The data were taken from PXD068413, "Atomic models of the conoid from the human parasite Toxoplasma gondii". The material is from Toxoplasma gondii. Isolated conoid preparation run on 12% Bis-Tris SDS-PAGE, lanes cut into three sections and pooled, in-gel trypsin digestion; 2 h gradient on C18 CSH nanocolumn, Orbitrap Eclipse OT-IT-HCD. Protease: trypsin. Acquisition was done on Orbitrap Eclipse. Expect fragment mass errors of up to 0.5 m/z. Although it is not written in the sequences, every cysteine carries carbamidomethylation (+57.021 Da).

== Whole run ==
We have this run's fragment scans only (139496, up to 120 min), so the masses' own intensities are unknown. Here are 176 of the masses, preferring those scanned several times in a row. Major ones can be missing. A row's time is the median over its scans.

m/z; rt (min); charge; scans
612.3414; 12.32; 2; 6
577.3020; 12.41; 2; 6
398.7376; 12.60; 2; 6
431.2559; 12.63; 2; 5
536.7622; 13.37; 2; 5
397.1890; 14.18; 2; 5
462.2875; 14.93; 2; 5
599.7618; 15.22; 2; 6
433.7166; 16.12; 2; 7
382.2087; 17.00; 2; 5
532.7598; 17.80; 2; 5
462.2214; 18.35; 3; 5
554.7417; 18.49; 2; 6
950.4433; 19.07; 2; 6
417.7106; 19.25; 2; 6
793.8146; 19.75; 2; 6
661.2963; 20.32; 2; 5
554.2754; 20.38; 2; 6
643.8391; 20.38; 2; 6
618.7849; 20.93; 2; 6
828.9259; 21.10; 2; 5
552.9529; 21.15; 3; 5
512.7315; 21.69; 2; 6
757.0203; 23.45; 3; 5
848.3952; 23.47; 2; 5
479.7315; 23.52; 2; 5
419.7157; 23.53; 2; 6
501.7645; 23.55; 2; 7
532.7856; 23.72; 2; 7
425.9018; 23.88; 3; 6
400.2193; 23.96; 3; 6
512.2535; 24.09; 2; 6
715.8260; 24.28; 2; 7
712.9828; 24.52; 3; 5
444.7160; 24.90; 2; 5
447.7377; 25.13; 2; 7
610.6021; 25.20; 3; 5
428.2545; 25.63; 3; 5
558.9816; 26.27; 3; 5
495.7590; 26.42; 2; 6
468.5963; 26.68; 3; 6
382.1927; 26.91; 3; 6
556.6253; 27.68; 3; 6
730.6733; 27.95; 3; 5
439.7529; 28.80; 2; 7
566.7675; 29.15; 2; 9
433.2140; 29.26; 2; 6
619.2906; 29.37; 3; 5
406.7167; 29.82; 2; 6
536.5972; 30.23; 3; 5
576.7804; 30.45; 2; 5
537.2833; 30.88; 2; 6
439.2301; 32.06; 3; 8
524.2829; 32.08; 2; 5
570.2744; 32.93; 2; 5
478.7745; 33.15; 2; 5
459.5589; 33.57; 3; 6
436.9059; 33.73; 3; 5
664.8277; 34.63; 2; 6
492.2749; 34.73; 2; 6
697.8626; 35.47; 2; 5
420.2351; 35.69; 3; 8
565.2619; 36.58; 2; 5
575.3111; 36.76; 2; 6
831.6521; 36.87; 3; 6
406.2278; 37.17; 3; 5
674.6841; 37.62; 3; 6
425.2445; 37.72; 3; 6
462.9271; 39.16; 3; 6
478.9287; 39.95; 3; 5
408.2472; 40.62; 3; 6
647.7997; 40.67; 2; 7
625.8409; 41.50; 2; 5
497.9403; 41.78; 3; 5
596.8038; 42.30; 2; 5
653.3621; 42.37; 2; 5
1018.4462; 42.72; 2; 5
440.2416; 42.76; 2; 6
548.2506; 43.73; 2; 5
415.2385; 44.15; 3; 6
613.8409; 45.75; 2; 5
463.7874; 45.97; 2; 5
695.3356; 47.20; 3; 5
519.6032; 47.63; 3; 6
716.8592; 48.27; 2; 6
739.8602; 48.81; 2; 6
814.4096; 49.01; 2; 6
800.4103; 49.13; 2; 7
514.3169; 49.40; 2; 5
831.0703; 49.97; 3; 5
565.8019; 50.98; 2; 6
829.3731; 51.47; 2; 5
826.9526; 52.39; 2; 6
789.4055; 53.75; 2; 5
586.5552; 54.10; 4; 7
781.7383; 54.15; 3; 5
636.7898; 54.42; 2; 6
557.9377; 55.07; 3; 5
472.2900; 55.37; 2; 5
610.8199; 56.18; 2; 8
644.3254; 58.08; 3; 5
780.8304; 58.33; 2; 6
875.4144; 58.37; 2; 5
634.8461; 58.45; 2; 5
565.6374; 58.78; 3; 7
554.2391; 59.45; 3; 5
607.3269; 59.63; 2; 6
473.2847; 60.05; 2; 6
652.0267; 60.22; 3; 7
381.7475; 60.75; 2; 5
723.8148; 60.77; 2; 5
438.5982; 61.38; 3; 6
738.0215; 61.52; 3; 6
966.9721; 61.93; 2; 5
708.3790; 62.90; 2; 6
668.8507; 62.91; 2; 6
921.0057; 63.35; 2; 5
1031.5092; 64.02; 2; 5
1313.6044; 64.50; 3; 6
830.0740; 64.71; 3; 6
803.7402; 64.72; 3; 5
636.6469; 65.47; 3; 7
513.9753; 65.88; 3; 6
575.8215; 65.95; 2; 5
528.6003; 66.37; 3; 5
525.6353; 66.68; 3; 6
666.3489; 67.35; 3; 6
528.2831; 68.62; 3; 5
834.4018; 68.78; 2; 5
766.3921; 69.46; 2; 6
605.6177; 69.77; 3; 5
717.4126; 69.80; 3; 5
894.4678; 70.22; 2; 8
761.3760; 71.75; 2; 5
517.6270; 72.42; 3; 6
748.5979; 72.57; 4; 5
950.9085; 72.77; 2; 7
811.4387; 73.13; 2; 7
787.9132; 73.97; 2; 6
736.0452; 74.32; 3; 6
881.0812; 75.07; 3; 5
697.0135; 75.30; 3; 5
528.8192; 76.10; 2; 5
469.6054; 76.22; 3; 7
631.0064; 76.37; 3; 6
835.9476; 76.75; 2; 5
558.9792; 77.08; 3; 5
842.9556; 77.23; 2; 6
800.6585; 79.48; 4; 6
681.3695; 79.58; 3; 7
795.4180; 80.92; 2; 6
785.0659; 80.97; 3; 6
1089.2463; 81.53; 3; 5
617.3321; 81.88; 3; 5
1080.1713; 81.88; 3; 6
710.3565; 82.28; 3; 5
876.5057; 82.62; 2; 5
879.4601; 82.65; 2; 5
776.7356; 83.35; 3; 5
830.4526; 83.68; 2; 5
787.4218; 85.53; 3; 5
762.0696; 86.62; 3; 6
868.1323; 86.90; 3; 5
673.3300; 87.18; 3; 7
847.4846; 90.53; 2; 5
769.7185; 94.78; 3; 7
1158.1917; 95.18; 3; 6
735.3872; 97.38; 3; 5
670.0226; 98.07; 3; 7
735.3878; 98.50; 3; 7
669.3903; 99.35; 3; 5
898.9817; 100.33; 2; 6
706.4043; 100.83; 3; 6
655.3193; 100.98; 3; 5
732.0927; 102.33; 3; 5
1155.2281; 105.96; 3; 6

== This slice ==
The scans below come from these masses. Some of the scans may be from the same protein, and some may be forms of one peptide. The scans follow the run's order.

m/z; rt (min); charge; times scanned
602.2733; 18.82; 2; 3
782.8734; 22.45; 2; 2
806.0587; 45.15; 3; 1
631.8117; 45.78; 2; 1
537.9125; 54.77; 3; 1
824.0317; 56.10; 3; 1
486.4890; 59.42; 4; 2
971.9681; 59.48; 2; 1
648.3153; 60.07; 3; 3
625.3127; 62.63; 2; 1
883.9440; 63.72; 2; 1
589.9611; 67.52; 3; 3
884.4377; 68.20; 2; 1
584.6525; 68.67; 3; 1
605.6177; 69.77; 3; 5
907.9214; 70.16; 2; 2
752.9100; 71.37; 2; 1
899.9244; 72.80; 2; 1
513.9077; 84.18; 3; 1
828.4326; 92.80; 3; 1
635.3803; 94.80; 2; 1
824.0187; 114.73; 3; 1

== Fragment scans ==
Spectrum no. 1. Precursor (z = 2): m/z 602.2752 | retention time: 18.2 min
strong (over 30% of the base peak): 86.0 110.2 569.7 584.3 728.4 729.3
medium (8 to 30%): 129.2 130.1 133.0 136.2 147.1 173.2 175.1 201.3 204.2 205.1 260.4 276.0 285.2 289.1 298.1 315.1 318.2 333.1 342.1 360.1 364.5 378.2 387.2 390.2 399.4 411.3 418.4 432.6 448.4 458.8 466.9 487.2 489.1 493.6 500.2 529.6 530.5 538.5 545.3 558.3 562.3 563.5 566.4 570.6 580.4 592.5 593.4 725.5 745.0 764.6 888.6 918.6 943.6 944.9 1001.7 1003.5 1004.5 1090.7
Candidates, best first: {"LSDCPNVEGGR": "99%"}
Protein: Gamma-soluble NSF attachment protein (TGME49_320690, A0A125YXF8)
Fragment ions: y7+ 728.4, y7+ M+1 729.3, y4+ 418.4, y3+ 289.1, b2+ 201.3, y10+ 1090.7, b3-H2O+ 298.1, y1+ 175.1, a2+ 173.2, parent-H2O++ 593.4, y8+ 888.6, y9+ 1003.5, a4+ 448.4

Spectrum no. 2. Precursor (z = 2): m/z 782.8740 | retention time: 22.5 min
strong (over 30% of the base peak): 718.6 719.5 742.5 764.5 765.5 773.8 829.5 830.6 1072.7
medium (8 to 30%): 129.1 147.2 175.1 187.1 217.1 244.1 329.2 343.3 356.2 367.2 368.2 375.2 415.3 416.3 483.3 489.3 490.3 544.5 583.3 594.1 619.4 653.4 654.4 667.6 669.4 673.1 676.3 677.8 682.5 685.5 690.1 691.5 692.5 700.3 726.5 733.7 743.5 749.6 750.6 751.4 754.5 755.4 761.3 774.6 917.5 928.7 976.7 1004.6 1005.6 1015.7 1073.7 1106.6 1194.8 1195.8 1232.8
Candidates, best first: {"ASSSCGSVSGPVSQVR": "99%"}
Protein: Gamma-soluble NSF attachment protein (TGME49_320690, A0A125YXF8)
Fragment ions: y8+ 829.5, y7+ 742.5, y11+ 1072.7, parent-H2O++ 773.8, y8+ M+1 830.6, y6+ 685.5, y1+ 175.1, y9+ 928.7, y10+ 1015.7, y7+ M+1 743.5, y11+ M+1 1073.7, y4+ 489.3, b7-H2O+ 619.4, y12+ 1232.8

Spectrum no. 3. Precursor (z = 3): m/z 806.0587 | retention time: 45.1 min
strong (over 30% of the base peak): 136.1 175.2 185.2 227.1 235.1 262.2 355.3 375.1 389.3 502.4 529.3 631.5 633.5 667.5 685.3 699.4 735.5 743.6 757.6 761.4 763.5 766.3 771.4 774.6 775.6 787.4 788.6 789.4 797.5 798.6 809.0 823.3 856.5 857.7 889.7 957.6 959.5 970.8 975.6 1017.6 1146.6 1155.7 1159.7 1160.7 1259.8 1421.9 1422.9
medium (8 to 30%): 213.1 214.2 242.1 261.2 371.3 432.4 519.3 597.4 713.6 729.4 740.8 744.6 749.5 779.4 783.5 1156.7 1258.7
Candidates, best first: {"M[+15.9949]SGSVETSSIYVSDTPEQIKNK": "90%"}
Protein: Tryptophan--tRNA ligase, cytoplasmic (TGME49_288360, A0A125YPR4)
Fragment ions: y10+ 1159.7, immonium Y 136.1, y7+ 856.5, b2+ 235.1, y10+ M+1 1160.7, y12+ 1421.9, y3+ 389.3, y12+ M+1 1422.9, y4+ 502.4, y8+ 957.6, y3-H2O+ 371.3, y11+ 1258.7, y2+ 261.2

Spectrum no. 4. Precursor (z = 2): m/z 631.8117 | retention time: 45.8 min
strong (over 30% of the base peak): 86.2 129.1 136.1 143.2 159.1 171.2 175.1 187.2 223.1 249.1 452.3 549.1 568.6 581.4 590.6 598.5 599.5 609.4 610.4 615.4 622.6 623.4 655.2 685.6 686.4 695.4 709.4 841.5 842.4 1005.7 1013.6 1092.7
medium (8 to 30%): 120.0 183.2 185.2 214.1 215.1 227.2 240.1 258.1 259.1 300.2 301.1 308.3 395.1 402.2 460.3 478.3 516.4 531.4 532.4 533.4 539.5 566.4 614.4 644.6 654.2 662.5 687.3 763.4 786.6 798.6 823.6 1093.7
Candidates, best first: {"GISYGVAYYNR": "99%"}
Protein: Ribosomal RNA large subunit methyltransferase I, putative (TGME49_285170, S8FB74)
Fragment ions: y5+ 686.4, y7+ 842.4, immonium Y 136.1, a2+ 143.2, y1+ 175.1, y3+ 452.3, y8+ 1005.7, y9+ 1092.7, immonium L/I 86.2, y4+ 615.4, parent-H2O++ 622.6, b2+ 171.2, y5+ M+1 687.3, b5+ 478.3, b3-H2O+ 240.1, b5-H2O+ 460.3, y9+ M+1 1093.7, b3+ 258.1

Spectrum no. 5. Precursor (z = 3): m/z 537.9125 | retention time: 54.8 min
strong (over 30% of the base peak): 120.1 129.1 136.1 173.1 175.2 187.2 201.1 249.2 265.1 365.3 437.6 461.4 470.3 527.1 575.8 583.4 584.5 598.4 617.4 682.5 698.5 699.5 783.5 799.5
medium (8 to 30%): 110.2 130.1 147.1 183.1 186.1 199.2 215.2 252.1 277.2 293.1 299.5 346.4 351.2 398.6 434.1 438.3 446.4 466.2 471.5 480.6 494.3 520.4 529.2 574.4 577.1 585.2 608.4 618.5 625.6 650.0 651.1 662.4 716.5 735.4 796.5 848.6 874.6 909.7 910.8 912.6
Candidates, best first: none found

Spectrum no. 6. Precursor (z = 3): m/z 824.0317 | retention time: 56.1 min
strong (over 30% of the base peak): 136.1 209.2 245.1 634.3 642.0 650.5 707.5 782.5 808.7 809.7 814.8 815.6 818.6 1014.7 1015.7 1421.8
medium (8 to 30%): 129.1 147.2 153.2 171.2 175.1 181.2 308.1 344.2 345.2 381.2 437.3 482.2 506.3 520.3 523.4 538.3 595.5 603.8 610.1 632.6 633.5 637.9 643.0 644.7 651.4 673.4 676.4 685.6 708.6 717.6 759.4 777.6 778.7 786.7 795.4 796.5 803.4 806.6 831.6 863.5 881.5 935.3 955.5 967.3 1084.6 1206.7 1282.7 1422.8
Candidates, best first: {"SGYETPM[+15.9949]VYGSPTEM[+15.9949]TGPATYAK": "99%"}
Protein: Transmembrane protein (TGME49_247780, A0A125YS57)
Fragment ions: y12++ 642.0, immonium Y 136.1, y7+ 707.5, y8+ 808.7, y6+ 650.5, b12-H2O++ 634.3, b7+ 782.5, y8+ M+1 809.7, y7+ M+1 708.6, y13-H2O++ 676.4, y1+ 147.2, b3+ 308.1, y9+ 955.5, y13++ 685.6, y12+ 1282.7, y15-H2O++ 786.7, y4+ 482.2, y10+ 1084.6, y15++ 795.4, b5+ 538.3, b4+ 437.3, y3+ 381.2, y18++ 967.3, b8+ 881.5, b8-H2O+ 863.5, b5-H2O+ 520.3

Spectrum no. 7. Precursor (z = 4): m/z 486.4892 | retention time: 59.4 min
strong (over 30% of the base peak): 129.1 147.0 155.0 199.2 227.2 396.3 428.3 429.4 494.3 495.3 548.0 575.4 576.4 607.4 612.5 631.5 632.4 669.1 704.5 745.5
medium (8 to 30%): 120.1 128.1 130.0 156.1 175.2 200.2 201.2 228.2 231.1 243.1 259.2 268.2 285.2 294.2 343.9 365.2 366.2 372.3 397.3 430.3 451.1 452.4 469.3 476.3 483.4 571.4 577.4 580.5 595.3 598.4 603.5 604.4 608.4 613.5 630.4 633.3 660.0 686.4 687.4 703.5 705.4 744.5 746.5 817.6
Candidates, best first: {"KM[+15.9949]KDTDTEEELIEAFK": "99%"}
Protein: Calmodulin (TGME49_249240, A0A125YS29)
Fragment ions: y4+ 494.3, b10++ 612.5, y5+ 607.4, b9++ 548.0, y1+ 147.0, y4+ M+1 495.3, y1-H2O+ 129.1, b11++ 669.1, y5+ M+1 608.4, y2+ 294.2, y3+ 365.2, immonium F 120.1, b8++ 483.4, b2-NH3+ 259.2

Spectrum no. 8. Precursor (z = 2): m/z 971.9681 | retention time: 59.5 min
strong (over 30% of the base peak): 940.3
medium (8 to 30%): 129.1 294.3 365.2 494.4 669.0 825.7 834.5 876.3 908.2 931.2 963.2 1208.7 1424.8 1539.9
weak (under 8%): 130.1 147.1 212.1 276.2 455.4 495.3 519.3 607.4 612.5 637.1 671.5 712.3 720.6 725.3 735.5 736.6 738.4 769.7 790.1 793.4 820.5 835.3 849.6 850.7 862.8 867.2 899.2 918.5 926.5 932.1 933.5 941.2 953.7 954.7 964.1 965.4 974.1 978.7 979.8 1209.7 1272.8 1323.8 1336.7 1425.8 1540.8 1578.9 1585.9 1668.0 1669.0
The same neutral mass as scan 7, at another charge and at about the same time. Shared peaks include scan 7's b11++, y2+, y3+, y4+ and y5+.
Candidates, best first: {"KM[+15.9949]KDTDTEEELIEAFK": "99%"}
Protein: Calmodulin (TGME49_249240, A0A125YS29)
Fragment ions: parent-H2O++ 963.2, y15++ 908.2, y4+ 494.4, y2+ 294.3, b14++ or y14-H2O++ 825.7, y3+ 365.2, y14++ 834.5, y10+ 1208.7, b11++ 669.0, y13+ 1539.9, y12+ 1424.8, y1-H2O+ 129.1, b6+ 735.5, y8+ 978.7, y14+ 1668.0, y6+ 720.6, y5+ 607.4, y10+ M+1 1209.7, y13+ M+1 1540.8, y11+ 1323.8, b4+ 519.3, y14+ M+1 1669.0, b11+ 1336.7, y12+ M+1 1425.8, y7+ 849.6, b13+ 1578.9, y4+ M+1 495.3, b6+ M+1 736.6, y8+ M+1 979.8

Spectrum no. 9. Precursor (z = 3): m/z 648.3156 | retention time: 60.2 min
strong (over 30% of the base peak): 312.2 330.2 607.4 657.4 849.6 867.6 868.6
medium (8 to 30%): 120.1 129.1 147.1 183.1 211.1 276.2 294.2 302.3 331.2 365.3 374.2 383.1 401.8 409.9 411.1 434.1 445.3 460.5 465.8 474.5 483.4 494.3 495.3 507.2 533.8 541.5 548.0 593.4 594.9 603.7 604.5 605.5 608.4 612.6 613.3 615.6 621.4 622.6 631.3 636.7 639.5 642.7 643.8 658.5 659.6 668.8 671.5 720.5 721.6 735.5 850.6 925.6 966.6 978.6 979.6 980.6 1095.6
The same neutral mass as scan 7, at another charge. Shared peaks include scan 7's b9++, b10++, b11++, y1+, y2+, y3+, y4+ and y5+.
Candidates, best first: {"KM[+15.9949]KDTDTEEELIEAFK": "99%"}
Protein: Calmodulin (TGME49_249240, A0A125YS29)
Fragment ions: y7+ 849.6, y5+ 607.4, y6+ 720.5, y4+ 494.3, y2+ 294.2, b10++ 612.6, y8+ 978.6, y3+ 365.3, b8++ 483.4, b9++ 548.0, y6+ M+1 721.6, y5+ M+1 608.4, y7+ M+1 850.6, parent-H2O+++ 642.7, immonium F 120.1, y1+ 147.1, b6+ 735.5, y4+ M+1 495.3, b2+ 276.2, y3++ 183.1, b11++ 668.8

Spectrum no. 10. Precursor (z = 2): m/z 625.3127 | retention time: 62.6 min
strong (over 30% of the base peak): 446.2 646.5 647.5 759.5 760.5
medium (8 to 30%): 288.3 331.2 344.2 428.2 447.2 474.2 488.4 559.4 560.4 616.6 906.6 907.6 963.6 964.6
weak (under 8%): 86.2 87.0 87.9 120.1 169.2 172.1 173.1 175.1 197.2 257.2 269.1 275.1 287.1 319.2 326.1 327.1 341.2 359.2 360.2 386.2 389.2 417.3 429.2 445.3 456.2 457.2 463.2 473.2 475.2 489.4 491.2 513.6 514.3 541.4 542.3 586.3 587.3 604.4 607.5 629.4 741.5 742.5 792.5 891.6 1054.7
Candidates, best first: {"DGNGFISAAELR": "99%"}
Protein: Calmodulin (TGME49_249240, A0A125YS29)
Fragment ions: y6+ 646.5, y7+ 759.5, y7+ M+1 760.5, y6+ M+1 647.5, y5+ 559.4, y8+ 906.6, y9+ 963.6, b5-NH3+ 474.2, y2+ 288.3, y4+ 488.4, b4+ 344.2, y9+ M+1 964.6, y8+ M+1 907.6, parent-H2O++ 616.6, y5+ M+1 560.4, b5-H2O+ 473.2, b3+ 287.1, y3+ 417.3, immonium F 120.1, y1+ 175.1, a5+ 463.2, b5+ 491.2, b2+ 173.1, b3-H2O+ 269.1, b4-H2O+ 326.1, y4+ M+1 489.4, b6-H2O+ 586.3, y7-H2O+ 741.5, b5-NH3+ M+1 475.2, y5-NH3+ 542.3, y6-NH3+ 629.4, y5-H2O+ 541.4, b6+ 604.4, immonium L/I 86.2

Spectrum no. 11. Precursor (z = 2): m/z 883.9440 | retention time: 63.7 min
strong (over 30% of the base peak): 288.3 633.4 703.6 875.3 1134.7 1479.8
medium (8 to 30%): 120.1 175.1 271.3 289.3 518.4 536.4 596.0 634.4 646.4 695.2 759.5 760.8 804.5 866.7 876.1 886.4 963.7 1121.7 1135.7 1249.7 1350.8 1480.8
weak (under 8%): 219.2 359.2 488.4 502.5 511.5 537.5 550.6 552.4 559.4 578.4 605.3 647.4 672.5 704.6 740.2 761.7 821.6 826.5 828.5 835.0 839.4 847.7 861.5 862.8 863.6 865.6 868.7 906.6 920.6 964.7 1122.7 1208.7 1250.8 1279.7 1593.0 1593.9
Relative to scan 10, this peptide measures about 517.26 Da heavier. Recurring here: scan 10's y1+, y2+, y4+, y5+, y6+, y7+, y8+ and y9+. Moved by the same mass: scan 10's b3+ to 804.5 (b7+ here), b4+ to 861.5 (b8+ here), b6+ to 1121.7 (b10+ here).
Candidates, best first: {"VFDRDGNGFISAAELR": "99%"}
Protein: Calmodulin (TGME49_249240, A0A125YS29)
Fragment ions: y13++ 703.6, parent-H2O++ 875.3, y2+ 288.3, b14+ 1479.8, y11+ 1134.7, b5+ 633.4, y1+ 175.1, b14+ M+1 1480.8, y6+ 646.4, y11+ M+1 1135.7, b10+ 1121.7, y12+ 1249.7, y14++ 760.8, y7+ 759.5, b11-H2O++ 596.0, b13+ 1350.8, immonium F 120.1, y9+ 963.7, b5+ M+1 634.4, b4+ 518.4, b7+ 804.5, y2-NH3+ 271.3, a2+ 219.2, b15+ 1593.0, y5+ 559.4, b12+ 1279.7, y6+ M+1 647.4, y4+ 488.4, b11+ 1208.7, b15+ M+1 1593.9, b6-H2O+ 672.5, b8+ 861.5, y9+ M+1 964.7, y8+ 906.6, y12+ M+1 1250.8, b10+ M+1 1122.7

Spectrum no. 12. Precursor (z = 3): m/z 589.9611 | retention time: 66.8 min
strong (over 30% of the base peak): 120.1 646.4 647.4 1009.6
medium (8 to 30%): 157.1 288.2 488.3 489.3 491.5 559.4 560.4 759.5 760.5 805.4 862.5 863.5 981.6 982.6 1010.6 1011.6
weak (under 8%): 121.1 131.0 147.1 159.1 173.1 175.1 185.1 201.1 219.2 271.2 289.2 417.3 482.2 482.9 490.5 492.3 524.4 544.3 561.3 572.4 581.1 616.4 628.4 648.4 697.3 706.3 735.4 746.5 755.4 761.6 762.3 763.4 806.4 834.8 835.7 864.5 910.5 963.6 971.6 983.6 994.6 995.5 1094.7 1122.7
Compared with scan 11, this peptide measures about 0.99 Da heavier. Recurring here: scan 11's y1+, y2+, y4+, y5+, y6+, y7+ and y9+.
Candidates, best first: {"VFDRDGN[+0.9840]GFISAAELR": "90%"}
Protein: Calmodulin (TGME49_249240, A0A125YS29)
Fragment ions: y6+ 646.4, b9+ 1009.6, y6+ M+1 647.4, immonium F 120.1, b9+ M+1 1010.6, y4+ 488.3, b8+ 862.5, y5+ 559.4, y7+ 759.5, y2+ 288.2, b8+ M+1 863.5, y4+ M+1 489.3, y5+ M+1 560.4, y7+ M+1 760.5, b7+ 805.4, y1-H2O+ 157.1, y1+ 175.1, y3+ 417.3, b10+ 1122.7, b7+ M+1 806.4, y6-H2O+ 628.4, b5-NH3+ 616.4, a2+ 219.2, y9+ 963.6

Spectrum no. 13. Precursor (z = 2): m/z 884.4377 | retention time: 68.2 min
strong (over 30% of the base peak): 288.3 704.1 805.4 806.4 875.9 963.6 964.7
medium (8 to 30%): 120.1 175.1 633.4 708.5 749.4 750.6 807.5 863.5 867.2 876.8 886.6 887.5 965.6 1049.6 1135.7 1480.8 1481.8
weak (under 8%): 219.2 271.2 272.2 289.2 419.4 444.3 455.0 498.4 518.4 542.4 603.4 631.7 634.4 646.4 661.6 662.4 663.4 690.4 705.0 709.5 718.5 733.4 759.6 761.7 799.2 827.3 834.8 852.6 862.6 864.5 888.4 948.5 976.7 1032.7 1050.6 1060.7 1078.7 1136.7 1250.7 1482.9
Same neutral mass as scan 12, at another charge. Shared peaks include that scan's b7+, b8+, y1+, y2+, y6+, y7+ and y9+.
Candidates, best first: {"VFDRDGN[+0.9840]GFISAAELR": "99%"}
Protein: Calmodulin (TGME49_249240, A0A125YS29)
Fragment ions: b7+ 805.4, y9+ 963.6, y9+ M+1 964.7, b7+ M+1 806.4, y13++ 704.1, parent-H2O++ 875.9, y2+ 288.3, y1+ 175.1, b5+ 633.4, b14+ 1480.8, y11+ 1135.7, b14+ M+1 1481.8, immonium F 120.1, b5+ M+1 634.4, y11+ M+1 1136.7, y14++ 761.7, y6+ 646.4, b8+ 862.6, a2+ 219.2, y12+ 1250.7, a6+ 662.4, y2-NH3+ 271.2, y10-H2O+ 1060.7, y7+ 759.6, b4+ 518.4, y10+ 1078.7, y5-NH3+ 542.4, b6+ 690.4

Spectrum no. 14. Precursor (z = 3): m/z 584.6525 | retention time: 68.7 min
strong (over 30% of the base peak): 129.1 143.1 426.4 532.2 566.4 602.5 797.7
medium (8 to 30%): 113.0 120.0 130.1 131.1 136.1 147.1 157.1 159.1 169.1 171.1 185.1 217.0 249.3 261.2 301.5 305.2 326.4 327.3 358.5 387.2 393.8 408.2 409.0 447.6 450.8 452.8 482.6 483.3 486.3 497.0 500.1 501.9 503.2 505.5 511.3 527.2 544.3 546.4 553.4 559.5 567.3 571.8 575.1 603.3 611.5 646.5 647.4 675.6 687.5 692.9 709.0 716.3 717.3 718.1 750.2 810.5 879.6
Candidates, best first: not identified

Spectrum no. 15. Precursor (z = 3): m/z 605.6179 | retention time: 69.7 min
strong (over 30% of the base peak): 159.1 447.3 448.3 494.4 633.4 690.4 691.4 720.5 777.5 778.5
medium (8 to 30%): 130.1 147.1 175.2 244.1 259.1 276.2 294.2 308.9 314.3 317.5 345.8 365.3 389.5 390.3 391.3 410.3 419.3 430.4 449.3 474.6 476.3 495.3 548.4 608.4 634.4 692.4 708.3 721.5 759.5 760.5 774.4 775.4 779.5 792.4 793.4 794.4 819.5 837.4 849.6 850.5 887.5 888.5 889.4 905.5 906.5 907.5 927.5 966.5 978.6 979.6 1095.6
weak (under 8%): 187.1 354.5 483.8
Compared with scan 8, the neutral mass is about 128.09 Da lighter. The peaks in common include scan 8's y2+, y3+, y4+, y6+, y7+ and y8+.
Candidates, best first: {"M[+15.9949]KDTDTEEELIEAFK": "99%"}
Protein: Calmodulin (TGME49_249240, A0A125YS29)
Fragment ions: b6-H2O+ 690.4, y6+ 720.5, y4+ 494.4, y7+ 849.6, y8+ 978.6, y3+ 365.3, b7+ 837.4, b6+ 708.3, y6+ M+1 721.5, b7-H2O++ 410.3, y7+ M+1 850.5, y1-NH3+ 130.1, y2+ 294.2, y4+ M+1 495.3, b9+ 1095.6, b2+ 276.2, b9++ 548.4, b8+ 966.5, y1+ 147.1, y8+ M+1 979.6, b7++ 419.3, b8++ 483.8, b3-H2O++ 187.1

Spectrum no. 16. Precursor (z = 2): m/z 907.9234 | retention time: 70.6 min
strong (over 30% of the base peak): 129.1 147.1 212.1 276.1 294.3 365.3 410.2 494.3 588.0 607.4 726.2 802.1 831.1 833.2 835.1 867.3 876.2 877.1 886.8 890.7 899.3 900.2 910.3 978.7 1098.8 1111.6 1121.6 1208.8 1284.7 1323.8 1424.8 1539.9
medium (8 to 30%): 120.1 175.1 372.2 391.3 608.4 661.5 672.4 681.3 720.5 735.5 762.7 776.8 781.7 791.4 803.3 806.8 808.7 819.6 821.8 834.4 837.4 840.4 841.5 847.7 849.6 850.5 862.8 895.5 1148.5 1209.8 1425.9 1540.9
Same neutral mass as scan 15, in a different charge state. Shared peaks include scan 15's b7+, y1+, y2+, y3+, y4+, y6+, y7+ and y8+.
Candidates, best first: {"M[+15.9949]KDTDTEEELIEAFK": "99%"}
Protein: Calmodulin (TGME49_249240, A0A125YS29)
Fragment ions: y1-H2O+ 129.1, parent-H2O++ 899.3, b5+ or y5+ 607.4, y12+ 1424.8, y3+ 365.3, y10+ 1208.8, y2+ 294.3, y1+ 147.1, y11+ 1323.8, b2+ 276.1, y8+ 978.7, y4+ 494.3, y13+ 1539.9, y12+ M+1 1425.9, y13+ M+1 1540.9, b3+ 391.3, y10+ M+1 1209.8, b11++ 661.5, b7+ 837.4, y6+ 720.5, b7-H2O+ 819.6, y7+ 849.6

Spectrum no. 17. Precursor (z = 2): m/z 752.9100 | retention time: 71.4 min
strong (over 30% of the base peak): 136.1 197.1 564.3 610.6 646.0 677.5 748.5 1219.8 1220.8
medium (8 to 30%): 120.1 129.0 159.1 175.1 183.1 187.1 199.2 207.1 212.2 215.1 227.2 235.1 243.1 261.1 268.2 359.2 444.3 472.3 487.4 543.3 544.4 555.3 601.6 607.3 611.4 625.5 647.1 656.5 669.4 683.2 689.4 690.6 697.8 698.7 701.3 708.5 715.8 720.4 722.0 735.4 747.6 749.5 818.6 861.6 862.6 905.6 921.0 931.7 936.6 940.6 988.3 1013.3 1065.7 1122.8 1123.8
Candidates, best first: {"LTAPGGFLAITNSSR": "99%"}
Protein: Ribosomal RNA large subunit methyltransferase I, putative (TGME49_285170, S8FB74)
Fragment ions: y12++ 610.6, y13++ 646.0, y7+ 748.5, y12+ 1219.8, y12+ M+1 1220.8, y6+ 677.5, b2-H2O+ 197.1, y5+ 564.3, y8+ 861.6, y11+ 1122.8, b3-H2O+ 268.2, b2+ 215.1, immonium F 120.1, y8+ M+1 862.6, y7+ M+1 749.5, y11+ M+1 1123.8, y1+ 175.1, y10+ 1065.7, a2+ 187.1

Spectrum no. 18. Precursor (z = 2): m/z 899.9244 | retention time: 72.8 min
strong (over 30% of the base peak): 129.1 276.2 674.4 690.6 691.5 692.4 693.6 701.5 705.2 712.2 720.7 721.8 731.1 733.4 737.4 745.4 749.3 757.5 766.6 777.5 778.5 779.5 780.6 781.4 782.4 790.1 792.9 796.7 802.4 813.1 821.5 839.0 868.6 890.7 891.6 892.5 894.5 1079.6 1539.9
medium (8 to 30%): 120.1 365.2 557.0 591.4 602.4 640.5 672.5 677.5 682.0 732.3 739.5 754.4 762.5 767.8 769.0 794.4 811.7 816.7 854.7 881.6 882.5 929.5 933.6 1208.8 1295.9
Compared with scan 15, the neutral mass is about 16.00 Da lighter. Shared peaks include scan 15's y3+. Moved by the same mass: scan 15's b7+ to 821.5, b9+ to 1079.6.
Candidates, best first: {"MKDTDTEEELIEAFK": "90%"}
Protein: Calmodulin (TGME49_249240, A0A125YS29)
Fragment ions: y1-H2O+ 129.1, parent-H2O++ 890.7, y2-H2O+ 276.2, b7+ 821.5, b6-H2O+ 674.4, y13+ 1539.9, b9+ 1079.6, y3+ 365.2, y10+ 1208.8, b5+ 591.4, immonium F 120.1

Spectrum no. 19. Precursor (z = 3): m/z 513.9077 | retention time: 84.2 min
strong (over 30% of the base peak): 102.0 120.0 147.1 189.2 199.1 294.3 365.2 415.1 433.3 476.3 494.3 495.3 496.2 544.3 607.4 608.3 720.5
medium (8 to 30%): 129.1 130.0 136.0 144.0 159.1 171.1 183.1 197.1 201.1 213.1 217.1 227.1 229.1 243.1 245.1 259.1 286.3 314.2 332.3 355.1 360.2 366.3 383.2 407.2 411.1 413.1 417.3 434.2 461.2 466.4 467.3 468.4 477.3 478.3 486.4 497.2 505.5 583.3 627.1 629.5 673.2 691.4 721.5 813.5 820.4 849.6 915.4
Against scan 18, the neutral mass is about 259.13 Da lighter. The peaks in common include scan 18's y3+. Moved by the same mass: scan 18's b5+ to 332.3 (b3+ here), b9+ to 820.4 (b7+ here).
Candidates, best first: {"DTDTEEELIEAFK": "99%"}
Protein: Calmodulin (TGME49_249240, A0A125YS29)
Fragment ions: y5+ 607.4, y4+ 494.3, y6+ 720.5, b2-H2O+ 199.1, y2+ 294.3, y5+ M+1 608.3, y3+ 365.2, y1+ 147.1, a2+ 189.2, immonium F 120.0, b4-H2O+ 415.1, b4+ 433.3, b5-H2O+ 544.3, b2+ 217.1, b3-H2O+ 314.2, y1-H2O+ 129.1, y7+ 849.6, b6+ 691.4, b7+ 820.4, b3+ 332.3, y6+ M+1 721.5, b8++ 467.3

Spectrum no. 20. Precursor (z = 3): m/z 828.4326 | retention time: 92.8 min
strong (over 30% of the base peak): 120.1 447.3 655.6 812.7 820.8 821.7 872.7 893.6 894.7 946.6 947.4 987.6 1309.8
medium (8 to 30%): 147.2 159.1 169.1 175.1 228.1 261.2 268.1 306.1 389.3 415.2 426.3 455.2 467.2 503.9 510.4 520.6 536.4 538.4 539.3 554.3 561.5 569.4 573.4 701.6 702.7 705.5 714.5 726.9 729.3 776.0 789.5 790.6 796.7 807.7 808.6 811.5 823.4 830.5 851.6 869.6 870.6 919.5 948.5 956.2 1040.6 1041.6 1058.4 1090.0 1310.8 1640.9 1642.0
Candidates, best first: {"SAFPAVQAAPSFPTAFPM[+15.9949]IFGGKK": "99%"}
Protein: Tryptophan--tRNA ligase, cytoplasmic (TGME49_288360, A0A125YPR4)
Fragment ions: immonium F 120.1, y8+ 893.6, y12++ 655.6, y8+ M+1 894.7, y15++ 820.8, y12+ 1309.8, y8++ 447.3, y5+ 536.4, y9+ 1040.6, y12+ M+1 1310.8, y4+ 389.3, y21++ 1090.0, y15+ M+1 1642.0, y21+++ 726.9, y18++ 956.2, y15+ 1640.9, y13++ 729.3, b2+ 159.1, y22+++ 776.0, y9+ M+1 1041.6, y1+ 147.2, b6+ 573.4, b3+ 306.1

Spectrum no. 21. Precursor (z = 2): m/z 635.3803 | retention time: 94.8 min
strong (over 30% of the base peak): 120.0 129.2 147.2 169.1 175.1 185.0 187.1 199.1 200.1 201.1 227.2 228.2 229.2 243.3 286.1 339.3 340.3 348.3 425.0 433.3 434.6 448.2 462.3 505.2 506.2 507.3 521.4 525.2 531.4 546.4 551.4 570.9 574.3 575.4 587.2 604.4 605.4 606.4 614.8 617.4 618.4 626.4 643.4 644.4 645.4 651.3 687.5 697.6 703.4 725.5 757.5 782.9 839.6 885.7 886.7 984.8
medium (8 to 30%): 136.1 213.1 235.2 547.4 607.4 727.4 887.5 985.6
Candidates, best first: {"EGVVQLLASVVR": "99%"}
Protein: E3 ubiquitin-protein ligase listerin (TGME49_264860, S8EWF0)
Fragment ions: y7+ 757.5, y8+ 885.7, y6+ 644.4, y11++ 570.9, y1+ 175.1, y5+ 531.4, y9+ 984.8, b2+ 187.1, y6+ M+1 645.4, b3+ 286.1, y8+ M+1 886.7, b2-H2O+ 169.1, y9+ M+1 985.6

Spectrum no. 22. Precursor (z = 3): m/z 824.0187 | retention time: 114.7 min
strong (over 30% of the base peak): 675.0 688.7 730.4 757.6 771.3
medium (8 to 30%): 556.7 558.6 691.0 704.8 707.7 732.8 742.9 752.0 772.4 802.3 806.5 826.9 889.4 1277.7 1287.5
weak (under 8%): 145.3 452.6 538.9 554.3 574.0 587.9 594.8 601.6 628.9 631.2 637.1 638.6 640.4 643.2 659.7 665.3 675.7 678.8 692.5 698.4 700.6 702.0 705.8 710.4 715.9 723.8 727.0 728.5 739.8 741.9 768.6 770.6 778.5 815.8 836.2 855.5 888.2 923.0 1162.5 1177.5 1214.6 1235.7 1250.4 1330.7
Candidates, best first: unknown

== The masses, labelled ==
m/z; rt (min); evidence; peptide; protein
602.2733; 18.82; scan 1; LSDCPNVEGGR; Gamma-soluble NSF attachment protein (A0A125YXF8)
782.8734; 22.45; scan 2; ASSSCGSVSGPVSQVR; Gamma-soluble NSF attachment protein (A0A125YXF8)
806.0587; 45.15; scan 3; M[+15.9949]SGSVETSSIYVSDTPEQIKNK; Tryptophan--tRNA ligase, cytoplasmic (A0A125YPR4)
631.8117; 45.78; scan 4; GISYGVAYYNR; Ribosomal RNA large subunit methyltransferase I, putative (S8FB74)
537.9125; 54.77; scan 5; not assigned; -
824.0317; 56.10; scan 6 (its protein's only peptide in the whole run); SGYETPM[+15.9949]VYGSPTEM[+15.9949]TGPATYAK; Transmembrane protein (A0A125YS57) (rests on one peptide)
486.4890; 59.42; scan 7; KM[+15.9949]KDTDTEEELIEAFK; Calmodulin (A0A125YS29)
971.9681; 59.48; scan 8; KM[+15.9949]KDTDTEEELIEAFK; Calmodulin (A0A125YS29)
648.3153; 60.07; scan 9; KM[+15.9949]KDTDTEEELIEAFK; Calmodulin (A0A125YS29)
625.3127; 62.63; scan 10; DGNGFISAAELR; Calmodulin (A0A125YS29)
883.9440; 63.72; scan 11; VFDRDGNGFISAAELR; Calmodulin (A0A125YS29)
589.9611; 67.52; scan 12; VFDRDGN[+0.9840]GFISAAELR; Calmodulin (A0A125YS29)
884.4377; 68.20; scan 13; VFDRDGN[+0.9840]GFISAAELR; Calmodulin (A0A125YS29)
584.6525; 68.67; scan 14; not assigned; -
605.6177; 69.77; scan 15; M[+15.9949]KDTDTEEELIEAFK; Calmodulin (A0A125YS29)
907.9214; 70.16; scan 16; M[+15.9949]KDTDTEEELIEAFK; Calmodulin (A0A125YS29)
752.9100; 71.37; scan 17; LTAPGGFLAITNSSR; Ribosomal RNA large subunit methyltransferase I, putative (S8FB74)
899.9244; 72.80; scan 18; MKDTDTEEELIEAFK; Calmodulin (A0A125YS29)
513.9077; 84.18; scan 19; DTDTEEELIEAFK; Calmodulin (A0A125YS29)
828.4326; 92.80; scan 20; SAFPAVQAAPSFPTAFPM[+15.9949]IFGGKK; Tryptophan--tRNA ligase, cytoplasmic (A0A125YPR4)
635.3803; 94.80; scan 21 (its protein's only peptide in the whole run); EGVVQLLASVVR; E3 ubiquitin-protein ligase listerin (S8EWF0) (rests on one peptide)
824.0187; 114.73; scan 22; not assigned; -

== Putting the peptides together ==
- Scans 1 and 2: 2 peptides of Gamma-soluble NSF attachment protein (TGME49_320690, A0A125YXF8). These scans cover residues 315-330 and 362-372 of its 407 residues.
- Scans 3 and 20: 2 peptides of Tryptophan--tRNA ligase, cytoplasmic (TGME49_288360, A0A125YPR4). These scans cover residues 494-517 and 566-587 of its 689 residues.
- Scans 4 and 17: 2 peptides of Ribosomal RNA large subunit methyltransferase I, putative (TGME49_285170, S8FB74). These scans cover residues 452-462 and 783-797 of its 853 residues.
- Scans 7, 8, 9, 10, 11, 12, 13, 15, 16, 18 and 19: 5 peptides of Calmodulin (TGME49_249240, A0A125YS29). These scans cover residues 76-107 of its 149 residues.